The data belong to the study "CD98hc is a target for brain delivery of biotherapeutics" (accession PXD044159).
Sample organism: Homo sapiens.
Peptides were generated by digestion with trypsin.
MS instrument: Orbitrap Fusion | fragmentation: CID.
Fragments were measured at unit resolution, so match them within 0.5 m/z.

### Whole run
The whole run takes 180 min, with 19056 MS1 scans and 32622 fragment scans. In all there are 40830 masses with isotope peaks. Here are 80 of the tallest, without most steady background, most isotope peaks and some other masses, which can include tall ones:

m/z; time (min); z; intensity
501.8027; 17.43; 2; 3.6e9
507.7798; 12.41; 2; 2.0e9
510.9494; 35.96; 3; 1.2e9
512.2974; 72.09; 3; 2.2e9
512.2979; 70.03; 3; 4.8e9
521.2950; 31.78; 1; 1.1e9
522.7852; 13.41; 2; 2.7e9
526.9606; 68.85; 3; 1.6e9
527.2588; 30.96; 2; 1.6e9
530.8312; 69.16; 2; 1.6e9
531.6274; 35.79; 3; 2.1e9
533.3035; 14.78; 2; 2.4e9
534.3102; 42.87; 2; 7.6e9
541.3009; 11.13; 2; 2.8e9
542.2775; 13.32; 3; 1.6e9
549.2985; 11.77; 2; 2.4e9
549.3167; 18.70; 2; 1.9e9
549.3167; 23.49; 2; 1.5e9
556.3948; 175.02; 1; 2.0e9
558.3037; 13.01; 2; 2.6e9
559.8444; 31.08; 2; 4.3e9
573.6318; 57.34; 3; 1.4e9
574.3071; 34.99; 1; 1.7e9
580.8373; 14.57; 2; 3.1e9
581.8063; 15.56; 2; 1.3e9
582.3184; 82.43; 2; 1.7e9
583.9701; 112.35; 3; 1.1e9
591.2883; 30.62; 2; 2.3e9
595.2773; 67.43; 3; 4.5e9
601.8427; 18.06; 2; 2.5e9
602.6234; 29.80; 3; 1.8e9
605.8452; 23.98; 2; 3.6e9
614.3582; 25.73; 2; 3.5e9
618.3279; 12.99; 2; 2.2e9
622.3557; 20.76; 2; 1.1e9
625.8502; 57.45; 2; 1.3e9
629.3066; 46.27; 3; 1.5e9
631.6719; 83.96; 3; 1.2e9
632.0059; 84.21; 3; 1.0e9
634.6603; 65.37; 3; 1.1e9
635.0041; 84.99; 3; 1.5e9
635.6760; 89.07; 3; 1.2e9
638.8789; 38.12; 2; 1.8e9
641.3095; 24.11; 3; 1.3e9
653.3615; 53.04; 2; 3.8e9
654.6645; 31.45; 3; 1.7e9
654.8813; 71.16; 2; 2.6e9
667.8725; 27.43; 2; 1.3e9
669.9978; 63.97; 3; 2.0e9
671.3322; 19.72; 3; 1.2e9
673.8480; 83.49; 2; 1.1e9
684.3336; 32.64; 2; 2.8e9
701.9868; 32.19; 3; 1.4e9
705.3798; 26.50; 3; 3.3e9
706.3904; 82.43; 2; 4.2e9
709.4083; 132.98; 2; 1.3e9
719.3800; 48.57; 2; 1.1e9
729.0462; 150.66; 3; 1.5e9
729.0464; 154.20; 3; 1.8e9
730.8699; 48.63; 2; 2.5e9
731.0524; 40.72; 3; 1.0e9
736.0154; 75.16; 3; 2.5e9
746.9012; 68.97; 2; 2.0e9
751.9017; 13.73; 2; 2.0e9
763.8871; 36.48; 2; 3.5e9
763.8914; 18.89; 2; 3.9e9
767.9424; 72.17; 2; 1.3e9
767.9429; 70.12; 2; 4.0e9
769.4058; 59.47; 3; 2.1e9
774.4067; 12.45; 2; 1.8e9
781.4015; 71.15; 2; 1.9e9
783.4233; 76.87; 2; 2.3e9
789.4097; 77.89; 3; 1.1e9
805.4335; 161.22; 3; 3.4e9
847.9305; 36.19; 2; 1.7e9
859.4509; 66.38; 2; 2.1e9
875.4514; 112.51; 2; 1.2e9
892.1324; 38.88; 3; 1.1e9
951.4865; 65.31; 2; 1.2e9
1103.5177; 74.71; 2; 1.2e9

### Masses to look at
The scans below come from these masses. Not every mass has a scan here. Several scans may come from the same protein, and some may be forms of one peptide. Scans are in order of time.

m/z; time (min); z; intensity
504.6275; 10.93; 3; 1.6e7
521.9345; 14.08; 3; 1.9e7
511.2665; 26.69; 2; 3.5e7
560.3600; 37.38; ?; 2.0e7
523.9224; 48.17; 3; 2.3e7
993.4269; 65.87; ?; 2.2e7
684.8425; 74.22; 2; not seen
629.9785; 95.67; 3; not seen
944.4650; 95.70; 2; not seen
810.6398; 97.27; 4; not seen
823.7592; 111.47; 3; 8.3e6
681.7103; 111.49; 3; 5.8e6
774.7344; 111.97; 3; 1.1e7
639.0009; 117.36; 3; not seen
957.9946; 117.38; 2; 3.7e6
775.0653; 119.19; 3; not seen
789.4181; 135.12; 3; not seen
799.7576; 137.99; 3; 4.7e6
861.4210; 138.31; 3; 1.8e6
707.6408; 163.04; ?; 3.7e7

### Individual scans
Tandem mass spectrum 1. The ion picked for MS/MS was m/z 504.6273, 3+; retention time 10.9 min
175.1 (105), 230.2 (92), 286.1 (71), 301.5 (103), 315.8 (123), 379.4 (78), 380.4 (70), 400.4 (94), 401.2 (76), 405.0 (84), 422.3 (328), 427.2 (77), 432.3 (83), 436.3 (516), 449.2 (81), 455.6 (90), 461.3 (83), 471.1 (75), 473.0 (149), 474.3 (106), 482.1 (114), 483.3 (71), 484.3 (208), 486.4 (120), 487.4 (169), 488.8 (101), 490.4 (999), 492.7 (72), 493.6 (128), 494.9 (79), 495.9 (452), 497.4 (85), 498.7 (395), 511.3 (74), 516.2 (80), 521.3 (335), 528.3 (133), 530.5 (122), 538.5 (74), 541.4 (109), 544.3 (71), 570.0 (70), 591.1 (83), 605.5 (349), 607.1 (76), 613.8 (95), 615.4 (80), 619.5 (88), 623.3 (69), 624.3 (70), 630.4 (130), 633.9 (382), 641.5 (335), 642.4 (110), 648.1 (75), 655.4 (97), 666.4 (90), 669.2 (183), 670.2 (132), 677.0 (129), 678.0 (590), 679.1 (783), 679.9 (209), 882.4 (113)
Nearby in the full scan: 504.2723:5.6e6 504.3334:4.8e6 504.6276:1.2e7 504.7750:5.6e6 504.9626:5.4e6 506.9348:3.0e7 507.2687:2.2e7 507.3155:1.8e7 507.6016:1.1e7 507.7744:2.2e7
Explained peaks: y1+ +R at 175.1, y7++ at 436.3, y9++ +SP at 528.3, b2+ +[+229.1629]-AV at 400.4, b4+ +GS at 544.3, b5+ +P at 641.5, b5-H2O+ at 623.3, b5+ isotope at 642.4
Best candidate: [+229.1629]-AVGSPLC[+57.0215]VPARR
Estimated confidence: 70%
Competing matches: something else (prob. 30%)

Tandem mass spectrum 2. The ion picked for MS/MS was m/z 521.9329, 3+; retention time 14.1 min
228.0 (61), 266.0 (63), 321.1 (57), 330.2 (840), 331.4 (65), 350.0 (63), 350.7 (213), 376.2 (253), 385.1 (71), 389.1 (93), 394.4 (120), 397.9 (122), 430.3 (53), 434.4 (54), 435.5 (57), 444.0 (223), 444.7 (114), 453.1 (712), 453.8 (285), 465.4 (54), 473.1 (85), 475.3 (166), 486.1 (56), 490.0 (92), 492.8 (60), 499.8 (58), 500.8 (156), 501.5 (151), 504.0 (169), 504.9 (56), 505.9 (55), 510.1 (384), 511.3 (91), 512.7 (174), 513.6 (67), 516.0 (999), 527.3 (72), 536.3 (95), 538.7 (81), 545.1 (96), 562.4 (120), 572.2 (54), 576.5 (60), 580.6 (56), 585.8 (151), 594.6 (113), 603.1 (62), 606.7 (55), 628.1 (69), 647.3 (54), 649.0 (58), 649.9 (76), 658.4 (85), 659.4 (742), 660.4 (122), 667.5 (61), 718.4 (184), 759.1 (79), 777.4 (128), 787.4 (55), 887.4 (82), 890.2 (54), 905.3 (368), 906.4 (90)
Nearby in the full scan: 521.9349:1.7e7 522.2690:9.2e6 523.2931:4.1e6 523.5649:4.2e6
Explained peaks: y1+ +K[+229.1629] at 376.2, y2+ +V at 475.3, y3+ +S at 562.4, y4+ +P at 659.4, y4++ at 330.2, y5++ +Q at 394.4, b7+ at 777.4, b7++ at 389.1, b8+ +Q at 905.3, b8++ at 453.1, b10++ +PS at 545.1, b11++ +V at 594.6, b8-H2O+ at 887.4, b10-H2O++ at 536.3, b11-H2O++ at 585.8, parent-H2O+++ at 516.0, y4+ isotope at 660.4, b8+ isotope at 906.4
Best candidate: EHHGNAMQPSVK[+229.1629]
Estimated confidence: 99%

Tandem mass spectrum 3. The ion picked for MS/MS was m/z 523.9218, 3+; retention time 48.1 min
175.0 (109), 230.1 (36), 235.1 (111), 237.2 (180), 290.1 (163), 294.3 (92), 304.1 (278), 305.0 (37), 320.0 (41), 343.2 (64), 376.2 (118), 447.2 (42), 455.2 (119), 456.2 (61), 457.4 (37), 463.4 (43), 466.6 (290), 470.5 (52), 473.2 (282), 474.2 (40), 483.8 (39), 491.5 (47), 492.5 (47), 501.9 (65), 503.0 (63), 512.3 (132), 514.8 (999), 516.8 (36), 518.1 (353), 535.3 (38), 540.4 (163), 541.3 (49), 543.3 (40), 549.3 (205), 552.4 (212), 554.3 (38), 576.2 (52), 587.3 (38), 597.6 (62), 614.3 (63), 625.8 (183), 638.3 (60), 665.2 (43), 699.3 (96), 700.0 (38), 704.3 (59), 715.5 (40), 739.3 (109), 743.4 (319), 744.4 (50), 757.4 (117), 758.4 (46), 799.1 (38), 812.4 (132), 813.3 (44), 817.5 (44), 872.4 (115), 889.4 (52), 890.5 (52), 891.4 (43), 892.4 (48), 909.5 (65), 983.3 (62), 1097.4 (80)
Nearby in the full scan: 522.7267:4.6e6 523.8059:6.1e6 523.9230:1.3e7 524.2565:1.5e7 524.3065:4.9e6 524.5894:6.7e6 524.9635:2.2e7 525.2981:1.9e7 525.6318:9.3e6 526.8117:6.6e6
Explained peaks: y1+ +K[+229.1629] at 376.2, y2+ +P at 473.2, y2++ at 237.2, y3+ +N at 587.3, y3++ at 294.3, y7++ at 552.4, y8++ +F at 625.8, y9+++ +F at 466.6, y10++ +D at 757.4, b3+ +GDF at 320.0, b8+ at 983.3, b9+ +N at 1097.4, b9++ at 549.3, y2-H2O+ at 455.2, b9-H2O++ at 540.4, y9++ or y4-NH3+ at 699.3, parent-H2O+++ at 518.1, y2+ isotope at 474.2
Best candidate: GDFFYHSENPK[+229.1629]
Estimated confidence: 99%

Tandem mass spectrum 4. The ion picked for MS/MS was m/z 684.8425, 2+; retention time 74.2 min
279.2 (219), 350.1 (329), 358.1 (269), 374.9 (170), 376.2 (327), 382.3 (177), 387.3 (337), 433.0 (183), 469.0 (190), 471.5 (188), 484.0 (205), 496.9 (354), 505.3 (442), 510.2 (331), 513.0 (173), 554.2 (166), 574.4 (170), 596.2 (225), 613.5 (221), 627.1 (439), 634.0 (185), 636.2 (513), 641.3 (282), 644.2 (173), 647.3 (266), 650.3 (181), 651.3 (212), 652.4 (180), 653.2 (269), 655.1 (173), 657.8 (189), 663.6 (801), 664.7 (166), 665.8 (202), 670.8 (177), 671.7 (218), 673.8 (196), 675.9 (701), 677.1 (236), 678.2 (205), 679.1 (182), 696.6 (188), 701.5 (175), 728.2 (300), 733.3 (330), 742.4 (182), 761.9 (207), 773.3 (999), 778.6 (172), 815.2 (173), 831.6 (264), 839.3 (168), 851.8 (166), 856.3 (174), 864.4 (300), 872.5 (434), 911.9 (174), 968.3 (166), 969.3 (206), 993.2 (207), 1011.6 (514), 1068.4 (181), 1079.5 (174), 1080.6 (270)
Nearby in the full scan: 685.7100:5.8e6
Explained peaks: y1+ +K[+229.1629] at 376.2, y2+ +E at 505.3, y3+ +M at 636.2, y4+ +H at 773.3, y4++ at 387.3, y5+ +V at 872.5, y6++ +F at 510.2, y8++ +YA at 627.1, b2+ +DY at 279.2, b3+ +A at 350.1, b5+ +FV at 596.2, b6+ +H at 733.3, b7+ +M at 864.4, parent-H2O++ at 675.9
Best candidate: DYAFVHMEK[+229.1629]
Estimated confidence: 99%

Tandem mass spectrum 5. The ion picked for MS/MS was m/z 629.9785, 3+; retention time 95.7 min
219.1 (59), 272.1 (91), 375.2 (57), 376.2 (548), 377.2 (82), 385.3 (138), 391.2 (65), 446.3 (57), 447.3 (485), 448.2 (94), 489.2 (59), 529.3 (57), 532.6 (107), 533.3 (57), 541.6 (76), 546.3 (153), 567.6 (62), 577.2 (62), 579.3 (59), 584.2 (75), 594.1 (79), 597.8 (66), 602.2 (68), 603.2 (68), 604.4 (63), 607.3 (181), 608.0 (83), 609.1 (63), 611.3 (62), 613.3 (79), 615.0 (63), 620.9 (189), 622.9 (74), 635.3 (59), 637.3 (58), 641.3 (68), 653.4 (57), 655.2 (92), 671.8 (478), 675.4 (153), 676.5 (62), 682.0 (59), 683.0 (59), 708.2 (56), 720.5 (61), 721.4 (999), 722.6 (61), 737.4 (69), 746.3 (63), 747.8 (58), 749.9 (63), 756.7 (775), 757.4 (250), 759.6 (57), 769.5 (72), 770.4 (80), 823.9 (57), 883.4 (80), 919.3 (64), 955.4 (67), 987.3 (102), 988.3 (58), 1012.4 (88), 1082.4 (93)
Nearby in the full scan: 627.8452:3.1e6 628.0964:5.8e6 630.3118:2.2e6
Explained peaks: y1+ +K[+229.1629] at 376.2, y2+ +A at 447.3, y3+ +V at 546.3, y4+ +E at 675.4, y8++ at 579.3, y11++ +EDP at 749.9, b6+ at 919.3, b7+ +Y at 1082.4, b8++ +M at 607.3, b9++ +E at 671.8, b10++ +V at 721.4, b11++ +A at 756.7, b7-H2O++ at 532.6, y1+ isotope at 377.2, y2+ isotope at 448.2, y4+ isotope at 676.5
Best candidate: [+229.1629]-C[+57.0215]EDPTSYMEVAK[+229.1629]
Estimated confidence: 99%

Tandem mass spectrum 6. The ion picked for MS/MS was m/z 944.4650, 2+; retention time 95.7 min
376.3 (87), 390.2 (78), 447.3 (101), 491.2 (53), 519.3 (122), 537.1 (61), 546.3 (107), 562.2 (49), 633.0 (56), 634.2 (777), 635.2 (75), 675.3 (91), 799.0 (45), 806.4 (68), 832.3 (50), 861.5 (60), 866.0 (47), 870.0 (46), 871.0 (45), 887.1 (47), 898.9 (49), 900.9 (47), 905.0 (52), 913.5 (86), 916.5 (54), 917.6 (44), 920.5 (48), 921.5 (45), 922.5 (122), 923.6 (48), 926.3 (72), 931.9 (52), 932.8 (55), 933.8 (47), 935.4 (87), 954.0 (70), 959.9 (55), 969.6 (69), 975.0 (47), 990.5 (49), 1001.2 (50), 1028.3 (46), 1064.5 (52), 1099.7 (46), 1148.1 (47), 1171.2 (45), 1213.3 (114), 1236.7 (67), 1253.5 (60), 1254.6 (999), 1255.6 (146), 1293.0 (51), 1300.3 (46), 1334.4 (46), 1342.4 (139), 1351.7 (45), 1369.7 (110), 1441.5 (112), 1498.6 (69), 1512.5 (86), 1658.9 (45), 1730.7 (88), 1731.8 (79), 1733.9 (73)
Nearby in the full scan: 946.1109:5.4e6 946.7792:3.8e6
Same neutral mass as scan 5, in a different charge state and at about the same time. The peaks in common include that scan's y1+, y2+, y3+ and y4+.
Explained peaks: y1+ +K[+229.1629] at 376.3, y2+ +A at 447.3, y3+ +V at 546.3, y4+ +E at 675.3, y5+ +M at 806.4, y6+ +Y at 969.6, y9+ +PTS at 1254.6, y10+ +D at 1369.7, y11+ +E at 1498.6, b1+ +[+229.1629]-C[+57.0215] at 390.2, b2+ +E at 519.3, b3+ +D at 634.2, b5+ +PT at 832.3, b8+ +SYM at 1213.3, b9+ +E at 1342.4, b10+ +V at 1441.5, b11+ +A at 1512.5, y9-H2O+ at 1236.7, y10-H2O+ at 1351.7, b7-H2O+ at 1064.5, a2+ at 491.2, parent-H2O++ at 935.4, b3+ isotope at 635.2, y9+ isotope at 1255.6
Best candidate: [+229.1629]-C[+57.0215]EDPTSYMEVAK[+229.1629]
Estimated confidence: 99%

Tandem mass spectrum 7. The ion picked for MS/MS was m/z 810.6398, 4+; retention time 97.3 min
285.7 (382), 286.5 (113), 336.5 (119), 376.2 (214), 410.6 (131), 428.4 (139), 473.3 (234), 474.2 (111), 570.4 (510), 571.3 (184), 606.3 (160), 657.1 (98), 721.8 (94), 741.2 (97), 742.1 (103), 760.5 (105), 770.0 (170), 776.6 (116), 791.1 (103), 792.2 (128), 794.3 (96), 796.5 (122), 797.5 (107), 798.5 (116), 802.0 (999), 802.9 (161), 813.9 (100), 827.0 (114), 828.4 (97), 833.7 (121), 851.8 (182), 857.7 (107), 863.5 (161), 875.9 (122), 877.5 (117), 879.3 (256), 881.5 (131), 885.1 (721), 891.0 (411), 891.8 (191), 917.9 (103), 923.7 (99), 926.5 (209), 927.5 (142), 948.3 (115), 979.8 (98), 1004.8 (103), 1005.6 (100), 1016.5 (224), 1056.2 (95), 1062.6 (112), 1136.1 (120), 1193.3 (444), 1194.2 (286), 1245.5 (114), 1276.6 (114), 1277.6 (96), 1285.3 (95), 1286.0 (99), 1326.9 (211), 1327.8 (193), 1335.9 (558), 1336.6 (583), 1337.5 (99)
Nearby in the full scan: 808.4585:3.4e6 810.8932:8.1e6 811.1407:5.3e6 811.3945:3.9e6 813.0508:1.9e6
Explained peaks: y1+ +K[+229.1629] at 376.2, y2+ +P at 473.3, y3+ +P at 570.4, y3++ at 285.7, y4++ +T at 336.5, y6++ +PS at 428.4, y15++ at 851.8, b7+ at 794.3, b15++ at 770.0, b16++ +G at 798.5, b17++ +G at 827.0, b18++ +Q at 891.0, b19++ +A at 926.5, b21++ +GV at 1004.8, b24++ +DFD at 1193.3, b26++ +PS at 1285.3, b27++ +T at 1335.9, b9-H2O+ at 948.3, y3+ isotope at 571.3
Best candidate: GSHHPDYTALSSGDLGGQAGVDFDPSTPPK[+229.1629]
Estimated confidence: 90%

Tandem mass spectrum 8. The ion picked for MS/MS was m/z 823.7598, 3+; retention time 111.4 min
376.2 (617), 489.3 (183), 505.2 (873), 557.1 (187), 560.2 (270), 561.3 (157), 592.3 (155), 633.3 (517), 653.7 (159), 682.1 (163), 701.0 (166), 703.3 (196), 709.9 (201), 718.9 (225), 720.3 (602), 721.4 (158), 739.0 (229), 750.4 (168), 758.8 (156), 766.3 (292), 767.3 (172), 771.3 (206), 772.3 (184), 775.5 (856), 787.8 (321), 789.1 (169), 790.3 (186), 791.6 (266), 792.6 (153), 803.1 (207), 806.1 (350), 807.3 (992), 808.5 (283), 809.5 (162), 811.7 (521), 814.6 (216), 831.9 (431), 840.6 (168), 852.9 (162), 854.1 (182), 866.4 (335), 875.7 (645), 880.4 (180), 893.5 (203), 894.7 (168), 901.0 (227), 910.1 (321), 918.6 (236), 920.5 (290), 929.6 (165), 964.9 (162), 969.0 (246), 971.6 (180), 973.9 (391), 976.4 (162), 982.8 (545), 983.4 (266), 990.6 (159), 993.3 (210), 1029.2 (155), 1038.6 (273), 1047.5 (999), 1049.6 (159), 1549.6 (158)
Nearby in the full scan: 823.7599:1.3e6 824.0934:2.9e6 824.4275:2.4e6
Explained peaks: y1+ +K[+229.1629] at 376.2, y2+ +E at 505.2, y3+ +Q at 633.3, y4+ +S at 720.3, y5+ +S at 807.3, y6+ +L at 920.5, y11++ at 739.0, y12++ +Q at 803.1, y15++ +SHL at 971.6, b9+ at 993.3, b13++ at 718.9, b14+ +L at 1549.6, b14++ at 775.5, b15++ +L at 831.9, b16++ +S at 875.7, b18++ +SQ at 982.8, b19++ +E at 1047.5, b9-NH3+ at 976.4, b14-H2O++ at 766.3, b16-H2O++ at 866.4, b17-H2O++ at 910.1, b18-H2O++ at 973.9, b19-H2O++ at 1038.6, y4+ isotope at 721.4, y5+ isotope at 808.5
Best candidate: EGLDISHLQGQEELLSSQEK[+229.1629]
Estimated confidence: 99%

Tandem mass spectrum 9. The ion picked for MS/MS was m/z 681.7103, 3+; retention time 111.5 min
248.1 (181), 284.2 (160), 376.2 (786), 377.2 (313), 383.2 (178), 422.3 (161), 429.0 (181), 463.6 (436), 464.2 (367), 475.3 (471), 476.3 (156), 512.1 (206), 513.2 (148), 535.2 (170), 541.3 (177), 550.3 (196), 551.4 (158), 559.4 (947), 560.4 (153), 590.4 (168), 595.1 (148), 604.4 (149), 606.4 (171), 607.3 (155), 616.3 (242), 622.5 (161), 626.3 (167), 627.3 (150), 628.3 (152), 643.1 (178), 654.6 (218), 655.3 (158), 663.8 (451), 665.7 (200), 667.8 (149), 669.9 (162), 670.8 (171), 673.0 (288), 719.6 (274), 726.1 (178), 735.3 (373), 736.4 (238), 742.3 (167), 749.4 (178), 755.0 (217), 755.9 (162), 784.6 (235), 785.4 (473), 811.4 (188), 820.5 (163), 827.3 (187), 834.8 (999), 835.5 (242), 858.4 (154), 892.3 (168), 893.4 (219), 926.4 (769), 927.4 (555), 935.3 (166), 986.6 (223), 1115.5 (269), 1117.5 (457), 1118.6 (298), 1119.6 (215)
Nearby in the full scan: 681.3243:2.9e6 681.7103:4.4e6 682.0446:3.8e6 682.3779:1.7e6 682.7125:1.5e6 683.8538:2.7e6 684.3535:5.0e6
Explained peaks: y1+ +K[+229.1629] at 376.2, y2+ +V at 475.3, y3+ +M at 606.4, y4+ +E at 735.3, y8+ at 1117.5, y8++ at 559.4, b4+ at 616.3, b7+ +GPG at 827.3, b8+ +V at 926.4, b8++ at 463.6, b10++ +PG at 541.3, b13++ +EVE at 719.6, b14++ +M at 785.4, b15++ +V at 834.8, b5-H2O+ or b12++ at 655.3, y2+ isotope at 476.3, b8+ isotope at 927.4, y8+ isotope at 1118.6
Best candidate: [+229.1629]-TEGVGPGVPGEVEMVK[+229.1629]
Estimated confidence: 99%

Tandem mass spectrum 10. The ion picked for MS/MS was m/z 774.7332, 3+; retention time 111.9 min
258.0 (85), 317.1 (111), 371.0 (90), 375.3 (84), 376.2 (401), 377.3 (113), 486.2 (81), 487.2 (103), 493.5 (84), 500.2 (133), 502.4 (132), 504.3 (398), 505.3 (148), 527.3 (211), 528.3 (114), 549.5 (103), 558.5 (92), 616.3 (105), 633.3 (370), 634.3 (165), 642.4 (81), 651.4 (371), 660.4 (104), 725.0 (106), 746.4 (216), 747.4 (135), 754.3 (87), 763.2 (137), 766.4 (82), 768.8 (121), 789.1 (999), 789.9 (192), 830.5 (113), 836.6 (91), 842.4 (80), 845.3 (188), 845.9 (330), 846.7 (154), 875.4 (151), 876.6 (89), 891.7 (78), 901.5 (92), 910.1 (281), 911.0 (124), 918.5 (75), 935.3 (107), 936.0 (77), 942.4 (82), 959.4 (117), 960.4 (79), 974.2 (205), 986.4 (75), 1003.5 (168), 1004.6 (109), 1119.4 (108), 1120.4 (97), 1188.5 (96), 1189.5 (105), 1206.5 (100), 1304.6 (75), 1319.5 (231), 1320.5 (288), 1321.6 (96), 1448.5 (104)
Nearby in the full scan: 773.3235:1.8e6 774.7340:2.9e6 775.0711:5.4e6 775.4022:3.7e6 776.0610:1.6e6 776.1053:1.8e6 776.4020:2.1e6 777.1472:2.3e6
Explained peaks: y1+ +K[+229.1629] at 376.2, y2+ +Q at 504.3, y3+ +E at 633.3, y4+ +L at 746.4, y5+ +E at 875.4, y6+ +Q at 1003.5, y6++ at 502.4, b1+ +[+229.1629]-S at 317.1, b3+ +PI at 527.3, b6+ +STD at 830.5, b7+ +E at 959.4, b8+ +C[+57.0215] at 1119.4, b9+ +S at 1206.5, b10+ +I at 1319.5, b10++ at 660.4, b12++ +QE at 789.1, b13++ +L at 845.9, b14++ +E at 910.1, b15++ +Q at 974.2, y2-H2O+ at 486.2, y3-NH3+ at 616.3, y6-NH3+ at 986.4, b9-H2O+ at 1188.5, b10-H2O++ at 651.4, parent-H2O+++ at 768.8, y1+ isotope at 377.3, y2+ isotope at 505.3, y3+ isotope at 634.3, y4+ isotope at 747.4, y5+ isotope at 876.6, b7+ isotope at 960.4, y6+ isotope at 1004.6, b8+ isotope at 1120.4
Best candidate: [+229.1629]-SPISTDEC[+57.0215]SIQELEQK[+229.1629]
Estimated confidence: 99%

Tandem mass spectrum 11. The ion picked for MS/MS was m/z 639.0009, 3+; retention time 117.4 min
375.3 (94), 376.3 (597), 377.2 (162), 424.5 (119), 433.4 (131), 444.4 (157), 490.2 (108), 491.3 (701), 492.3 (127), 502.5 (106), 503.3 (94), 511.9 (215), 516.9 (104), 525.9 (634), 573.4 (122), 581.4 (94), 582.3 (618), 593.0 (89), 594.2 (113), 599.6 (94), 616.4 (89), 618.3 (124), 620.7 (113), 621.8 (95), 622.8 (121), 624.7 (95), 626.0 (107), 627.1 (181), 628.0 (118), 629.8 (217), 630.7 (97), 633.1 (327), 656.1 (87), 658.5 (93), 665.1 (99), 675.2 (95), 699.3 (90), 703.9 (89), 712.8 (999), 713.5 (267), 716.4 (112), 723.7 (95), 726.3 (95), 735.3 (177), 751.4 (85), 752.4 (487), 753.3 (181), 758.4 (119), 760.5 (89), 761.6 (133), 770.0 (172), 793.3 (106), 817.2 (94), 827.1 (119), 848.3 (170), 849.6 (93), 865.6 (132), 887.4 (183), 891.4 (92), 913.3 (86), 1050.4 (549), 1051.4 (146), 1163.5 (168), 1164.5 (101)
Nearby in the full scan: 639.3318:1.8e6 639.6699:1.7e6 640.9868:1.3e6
Explained peaks: y1+ +K[+229.1629] at 376.3, y2+ +D at 491.3, y4+ +NF at 752.4, y5+ +I at 865.6, y5++ at 433.4, b6+ at 887.4, b6++ at 444.4, b7+ +Y at 1050.4, b7++ at 525.9, b8+ +I at 1163.5, b8++ at 582.3, b10++ +NF at 712.8, b7-H2O++ at 516.9, b8-H2O++ at 573.4, b10-H2O++ at 703.9, parent-H2O+++ at 633.1, y1+ isotope at 377.2, y2+ isotope at 492.3, y4+ isotope at 753.3, b7+ isotope at 1051.4, b8+ isotope at 1164.5
Best candidate: [+229.1629]-DELENGYINFDK[+229.1629]
Estimated confidence: 99%

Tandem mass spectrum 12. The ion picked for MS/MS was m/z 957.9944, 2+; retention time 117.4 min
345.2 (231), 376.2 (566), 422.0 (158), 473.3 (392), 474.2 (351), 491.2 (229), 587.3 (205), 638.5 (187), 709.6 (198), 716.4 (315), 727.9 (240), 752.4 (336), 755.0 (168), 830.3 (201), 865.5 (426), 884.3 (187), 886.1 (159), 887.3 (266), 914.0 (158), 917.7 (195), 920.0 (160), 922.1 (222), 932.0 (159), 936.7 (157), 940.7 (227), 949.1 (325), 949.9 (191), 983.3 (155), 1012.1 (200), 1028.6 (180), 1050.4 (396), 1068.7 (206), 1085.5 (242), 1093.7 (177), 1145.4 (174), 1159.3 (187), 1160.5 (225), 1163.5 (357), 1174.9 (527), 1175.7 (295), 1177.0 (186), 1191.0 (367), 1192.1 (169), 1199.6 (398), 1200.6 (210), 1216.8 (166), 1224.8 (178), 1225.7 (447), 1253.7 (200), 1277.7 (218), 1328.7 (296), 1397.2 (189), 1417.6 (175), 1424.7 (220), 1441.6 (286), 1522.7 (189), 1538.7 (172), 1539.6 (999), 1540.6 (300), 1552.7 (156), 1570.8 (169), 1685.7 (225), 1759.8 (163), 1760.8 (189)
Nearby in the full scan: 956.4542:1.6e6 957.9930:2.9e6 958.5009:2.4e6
Same neutral mass as scan 11, at another charge and at about the same time. The peaks in common include scan 11's b6+, b7+, b8+, y1+, y2+, y4+ and y5+.
Explained peaks: y1+ +K[+229.1629] at 376.2, y2+ +D at 491.2, y4+ +NF at 752.4, y5+ +I at 865.5, y6+ +Y at 1028.6, y7+ +G at 1085.5, y8+ +N at 1199.6, y9+ +E at 1328.7, y10+ +L at 1441.6, y11+ +E at 1570.8, b1+ +[+229.1629]-D at 345.2, b3+ +EL at 587.3, b4+ +E at 716.4, b5+ +N at 830.3, b6+ +G at 887.3, b7+ +Y at 1050.4, b8+ +I at 1163.5, b9+ +N at 1277.7, b11+ +FD at 1539.6, y11-H2O+ at 1552.7, b8-H2O+ at 1145.4, b11-NH3+ at 1522.7, b10+ or y10-NH3+ at 1424.7, parent-H2O++ at 949.1, y8+ isotope at 1200.6, b11+ isotope at 1540.6
Best candidate: [+229.1629]-DELENGYINFDK[+229.1629]
Estimated confidence: 99%

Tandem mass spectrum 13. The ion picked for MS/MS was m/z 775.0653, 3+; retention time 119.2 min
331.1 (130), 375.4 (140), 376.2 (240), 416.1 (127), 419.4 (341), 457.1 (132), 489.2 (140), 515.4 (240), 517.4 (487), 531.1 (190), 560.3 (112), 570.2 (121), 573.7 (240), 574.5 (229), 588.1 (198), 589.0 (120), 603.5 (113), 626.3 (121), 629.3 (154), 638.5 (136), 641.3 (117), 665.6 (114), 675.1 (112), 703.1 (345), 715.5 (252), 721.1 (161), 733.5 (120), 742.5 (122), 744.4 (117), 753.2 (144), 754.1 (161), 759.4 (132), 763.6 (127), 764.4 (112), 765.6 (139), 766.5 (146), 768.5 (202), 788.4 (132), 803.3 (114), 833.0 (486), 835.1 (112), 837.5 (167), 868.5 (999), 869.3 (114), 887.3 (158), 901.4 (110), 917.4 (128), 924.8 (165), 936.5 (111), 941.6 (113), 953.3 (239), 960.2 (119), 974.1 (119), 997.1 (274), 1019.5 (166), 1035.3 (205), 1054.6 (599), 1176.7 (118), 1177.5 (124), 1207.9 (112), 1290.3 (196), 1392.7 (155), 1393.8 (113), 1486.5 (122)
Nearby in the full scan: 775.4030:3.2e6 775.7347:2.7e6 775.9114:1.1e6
Explained peaks: y1+ +K[+229.1629] at 376.2, y2+ +I at 489.2, y3+ +N at 603.5, y5+ +PH at 837.5, y5++ at 419.4, y6+ +V at 936.5, y7++ +P at 517.4, y9++ +EL at 638.5, y10++ +E at 703.1, y11++ +M at 768.5, y12++ +E at 833.0, y13++ +A at 868.5, y14++ +I at 924.8, y15++ +G at 953.3, y16++ +S at 997.1, y17++ +D at 1054.6, b3+ +SQD at 331.1, b6+ +SGI at 588.1, b8+ +AE at 788.4, b11+ +MEE at 1177.5, b12+ +L at 1290.3, b14+ +PV at 1486.5, b5-H2O+ at 457.1, b6-H2O+ at 570.2, b7-H2O+ at 641.3
Best candidate: SQDSGIAEMEELPVPHNIK[+229.1629]
Estimated confidence: 99%

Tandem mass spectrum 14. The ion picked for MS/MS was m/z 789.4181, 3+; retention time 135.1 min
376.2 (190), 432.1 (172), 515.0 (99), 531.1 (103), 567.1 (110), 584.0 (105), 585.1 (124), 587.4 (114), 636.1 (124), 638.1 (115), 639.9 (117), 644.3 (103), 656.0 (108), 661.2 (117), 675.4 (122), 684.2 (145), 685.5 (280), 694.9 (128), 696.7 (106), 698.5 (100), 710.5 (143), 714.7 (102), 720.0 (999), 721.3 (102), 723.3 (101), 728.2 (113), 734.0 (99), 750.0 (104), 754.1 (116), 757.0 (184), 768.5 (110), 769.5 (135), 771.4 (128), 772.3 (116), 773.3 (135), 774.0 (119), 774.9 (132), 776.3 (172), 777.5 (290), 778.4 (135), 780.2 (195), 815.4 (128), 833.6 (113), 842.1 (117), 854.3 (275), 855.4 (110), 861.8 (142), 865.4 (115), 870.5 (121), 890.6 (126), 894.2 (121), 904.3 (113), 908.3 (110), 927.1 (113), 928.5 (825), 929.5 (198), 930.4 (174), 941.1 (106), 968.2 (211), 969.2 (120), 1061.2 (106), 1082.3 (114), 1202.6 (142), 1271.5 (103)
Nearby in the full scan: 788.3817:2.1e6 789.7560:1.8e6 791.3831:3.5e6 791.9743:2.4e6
Explained peaks: y3+ +EQR at 432.1, y4+ +V at 531.1, y5+ +L at 644.3, y7+ +PI at 854.3, y13++ at 720.0, y14++ +L at 776.3, y15++ +M at 842.1, y16++ +P at 890.6, b3+ +[+229.1629]-EVE at 587.4, b4+ +P at 684.2, b5+ +M at 815.4, b6+ +L at 928.5, b12++ at 757.0, b14++ +PI at 861.8, b16++ +LV at 968.2, y7+ isotope at 855.4, b6+ isotope at 929.5
Best candidate: [+229.1629]-EVEPMLPPSSSEPILVEQR
Estimated confidence: 99%

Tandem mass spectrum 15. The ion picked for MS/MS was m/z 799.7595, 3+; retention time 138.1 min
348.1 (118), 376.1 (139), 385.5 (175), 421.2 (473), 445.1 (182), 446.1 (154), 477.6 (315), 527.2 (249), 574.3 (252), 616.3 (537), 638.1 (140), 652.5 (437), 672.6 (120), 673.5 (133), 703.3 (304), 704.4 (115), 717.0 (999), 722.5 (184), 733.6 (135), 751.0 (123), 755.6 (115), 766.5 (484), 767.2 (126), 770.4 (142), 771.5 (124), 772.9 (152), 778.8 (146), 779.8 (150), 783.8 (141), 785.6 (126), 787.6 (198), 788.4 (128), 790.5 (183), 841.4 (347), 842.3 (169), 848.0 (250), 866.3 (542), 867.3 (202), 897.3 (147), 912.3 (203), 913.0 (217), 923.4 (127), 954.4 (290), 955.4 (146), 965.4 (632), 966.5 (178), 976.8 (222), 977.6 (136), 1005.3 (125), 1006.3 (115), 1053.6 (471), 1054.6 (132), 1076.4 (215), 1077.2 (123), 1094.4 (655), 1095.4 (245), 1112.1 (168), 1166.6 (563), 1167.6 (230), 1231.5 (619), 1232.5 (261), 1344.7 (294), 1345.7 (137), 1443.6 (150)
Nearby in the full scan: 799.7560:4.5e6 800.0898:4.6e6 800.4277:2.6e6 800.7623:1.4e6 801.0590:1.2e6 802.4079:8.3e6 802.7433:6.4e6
Explained peaks: y5+ at 445.1, y6+ +E at 574.3, y7+ +E at 703.3, y8+ +Y at 866.3, y9+ +V at 965.4, y10+ +E at 1094.4, y11+ +H at 1231.5, y11++ at 616.3, y12+ +I at 1344.7, y13+ +V at 1443.6, y13++ at 722.5, y14++ +I at 778.8, b5+ at 770.4, b6+ +A at 841.4, b6++ at 421.2, b7+ +I at 954.4, b8+ +V at 1053.6, b9+ +I at 1166.6, b10++ +H at 652.5, b11++ +E at 717.0, b12++ +V at 766.5, b13++ +Y at 848.0, b19++ at 1112.1, y18++ or b15++ at 976.8, y10-H2O+ or b18++ at 1076.4, y7+ isotope at 704.4, b6+ isotope at 842.3, y8+ isotope at 867.3, b7+ isotope at 955.4, y9+ isotope at 966.5, b8+ isotope at 1054.6, y10+ isotope at 1095.4, b9+ isotope at 1167.6, y11+ isotope at 1232.5, y12+ isotope at 1345.7
Best candidate: [+229.1629]-DTPLNAIVIHEVYEEGAAAR
Estimated confidence: 99%

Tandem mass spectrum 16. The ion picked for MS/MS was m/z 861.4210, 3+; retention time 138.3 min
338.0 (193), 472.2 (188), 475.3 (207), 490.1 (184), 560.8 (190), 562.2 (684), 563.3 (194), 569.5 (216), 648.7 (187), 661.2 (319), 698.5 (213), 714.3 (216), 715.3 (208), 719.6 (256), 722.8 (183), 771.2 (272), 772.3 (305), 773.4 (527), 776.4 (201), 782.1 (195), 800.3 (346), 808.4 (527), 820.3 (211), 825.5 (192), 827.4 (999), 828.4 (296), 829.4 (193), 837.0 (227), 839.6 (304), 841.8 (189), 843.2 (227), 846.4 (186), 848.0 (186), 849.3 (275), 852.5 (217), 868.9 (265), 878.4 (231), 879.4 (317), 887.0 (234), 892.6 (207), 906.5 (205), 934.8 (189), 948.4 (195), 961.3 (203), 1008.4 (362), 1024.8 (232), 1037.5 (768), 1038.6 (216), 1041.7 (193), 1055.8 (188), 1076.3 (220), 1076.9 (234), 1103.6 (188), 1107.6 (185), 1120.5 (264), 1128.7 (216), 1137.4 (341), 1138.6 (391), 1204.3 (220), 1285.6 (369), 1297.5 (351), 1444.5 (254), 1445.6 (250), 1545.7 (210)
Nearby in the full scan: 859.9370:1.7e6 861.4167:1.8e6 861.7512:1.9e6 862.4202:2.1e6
Explained peaks: y2+ +YR at 338.0, y3+ +H at 475.3, y4+ +S at 562.2, y5+ +V at 661.2, y6+ +F at 808.4, y7+ +A at 879.4, y8+ +E at 1008.4, y9+ +E at 1137.4, y9++ at 569.5, y10+ +C[+57.0215] at 1297.5, y11+ +F at 1444.5, y11++ at 722.8, y12+ +T at 1545.7, y12++ at 773.4, y14++ +PI at 878.4, y17++ +PEE at 1055.8, b2+ +[+229.1629]-IE at 472.2, b5+ +PEE at 827.4, b7+ +PI at 1037.5, b8+ +T at 1138.6, b9+ +F at 1285.6, b12++ +C[+57.0215]EE at 852.5, b14++ +AF at 961.3, b4+ or y17-H2O+++ at 698.5, y18++ or b8-H2O+ at 1120.5, y4+ isotope at 563.3, b5+ isotope at 828.4, b7+ isotope at 1038.6
Best candidate: [+229.1629]-IEPEEPITFC[+57.0215]EEAFVSHYR
Estimated confidence: 99%

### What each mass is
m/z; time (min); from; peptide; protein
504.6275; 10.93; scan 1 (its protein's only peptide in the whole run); [+229.1629]-AVGSPLC[+57.0215]VPARR (uncertain); GTSE1, if the peptide is right (rests on one peptide)
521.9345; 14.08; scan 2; EHHGNAMQPSVK[+229.1629]; PHYHIPL
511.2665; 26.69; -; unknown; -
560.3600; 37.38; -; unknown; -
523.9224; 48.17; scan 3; GDFFYHSENPK[+229.1629]; TMEM43
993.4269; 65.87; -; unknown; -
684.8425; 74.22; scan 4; DYAFVHMEK[+229.1629]; RBM14
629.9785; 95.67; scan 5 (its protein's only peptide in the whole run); [+229.1629]-C[+57.0215]EDPTSYMEVAK[+229.1629]; SLC30A1 (rests on one peptide)
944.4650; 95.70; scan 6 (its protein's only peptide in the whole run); [+229.1629]-C[+57.0215]EDPTSYMEVAK[+229.1629]; SLC30A1 (rests on one peptide)
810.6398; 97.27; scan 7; GSHHPDYTALSSGDLGGQAGVDFDPSTPPK[+229.1629]; LZTS1
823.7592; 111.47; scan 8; EGLDISHLQGQEELLSSQEK[+229.1629]; SLC12A2
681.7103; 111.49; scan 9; [+229.1629]-TEGVGPGVPGEVEMVK[+229.1629]; MAPK3
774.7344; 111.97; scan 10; [+229.1629]-SPISTDEC[+57.0215]SIQELEQK[+229.1629]; LZTS1
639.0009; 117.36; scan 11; [+229.1629]-DELENGYINFDK[+229.1629]; RGL2
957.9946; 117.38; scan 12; [+229.1629]-DELENGYINFDK[+229.1629]; RGL2
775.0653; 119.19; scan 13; SQDSGIAEMEELPVPHNIK[+229.1629]; PHYHIPL
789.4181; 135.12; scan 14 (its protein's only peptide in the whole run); [+229.1629]-EVEPMLPPSSSEPILVEQR; ARHGEF17 (rests on one peptide)
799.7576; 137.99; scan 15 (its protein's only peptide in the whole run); [+229.1629]-DTPLNAIVIHEVYEEGAAAR; PATJ (rests on one peptide)
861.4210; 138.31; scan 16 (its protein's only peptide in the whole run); [+229.1629]-IEPEEPITFC[+57.0215]EEAFVSHYR; DENND1A (rests on one peptide)
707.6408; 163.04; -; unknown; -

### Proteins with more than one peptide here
- Scans 2 and 13: 2 peptides of Phytanoyl-CoA hydroxylase-interacting protein-like (PHYHIPL, Q96FC7). These scans cover residues 39-57 and 200-211 of its 376 residues.
- Scans 7 and 10: 2 peptides of Leucine zipper putative tumor suppressor 1 (LZTS1, Q9Y250). These scans cover residues 76-105 and 254-269 of its 596 residues.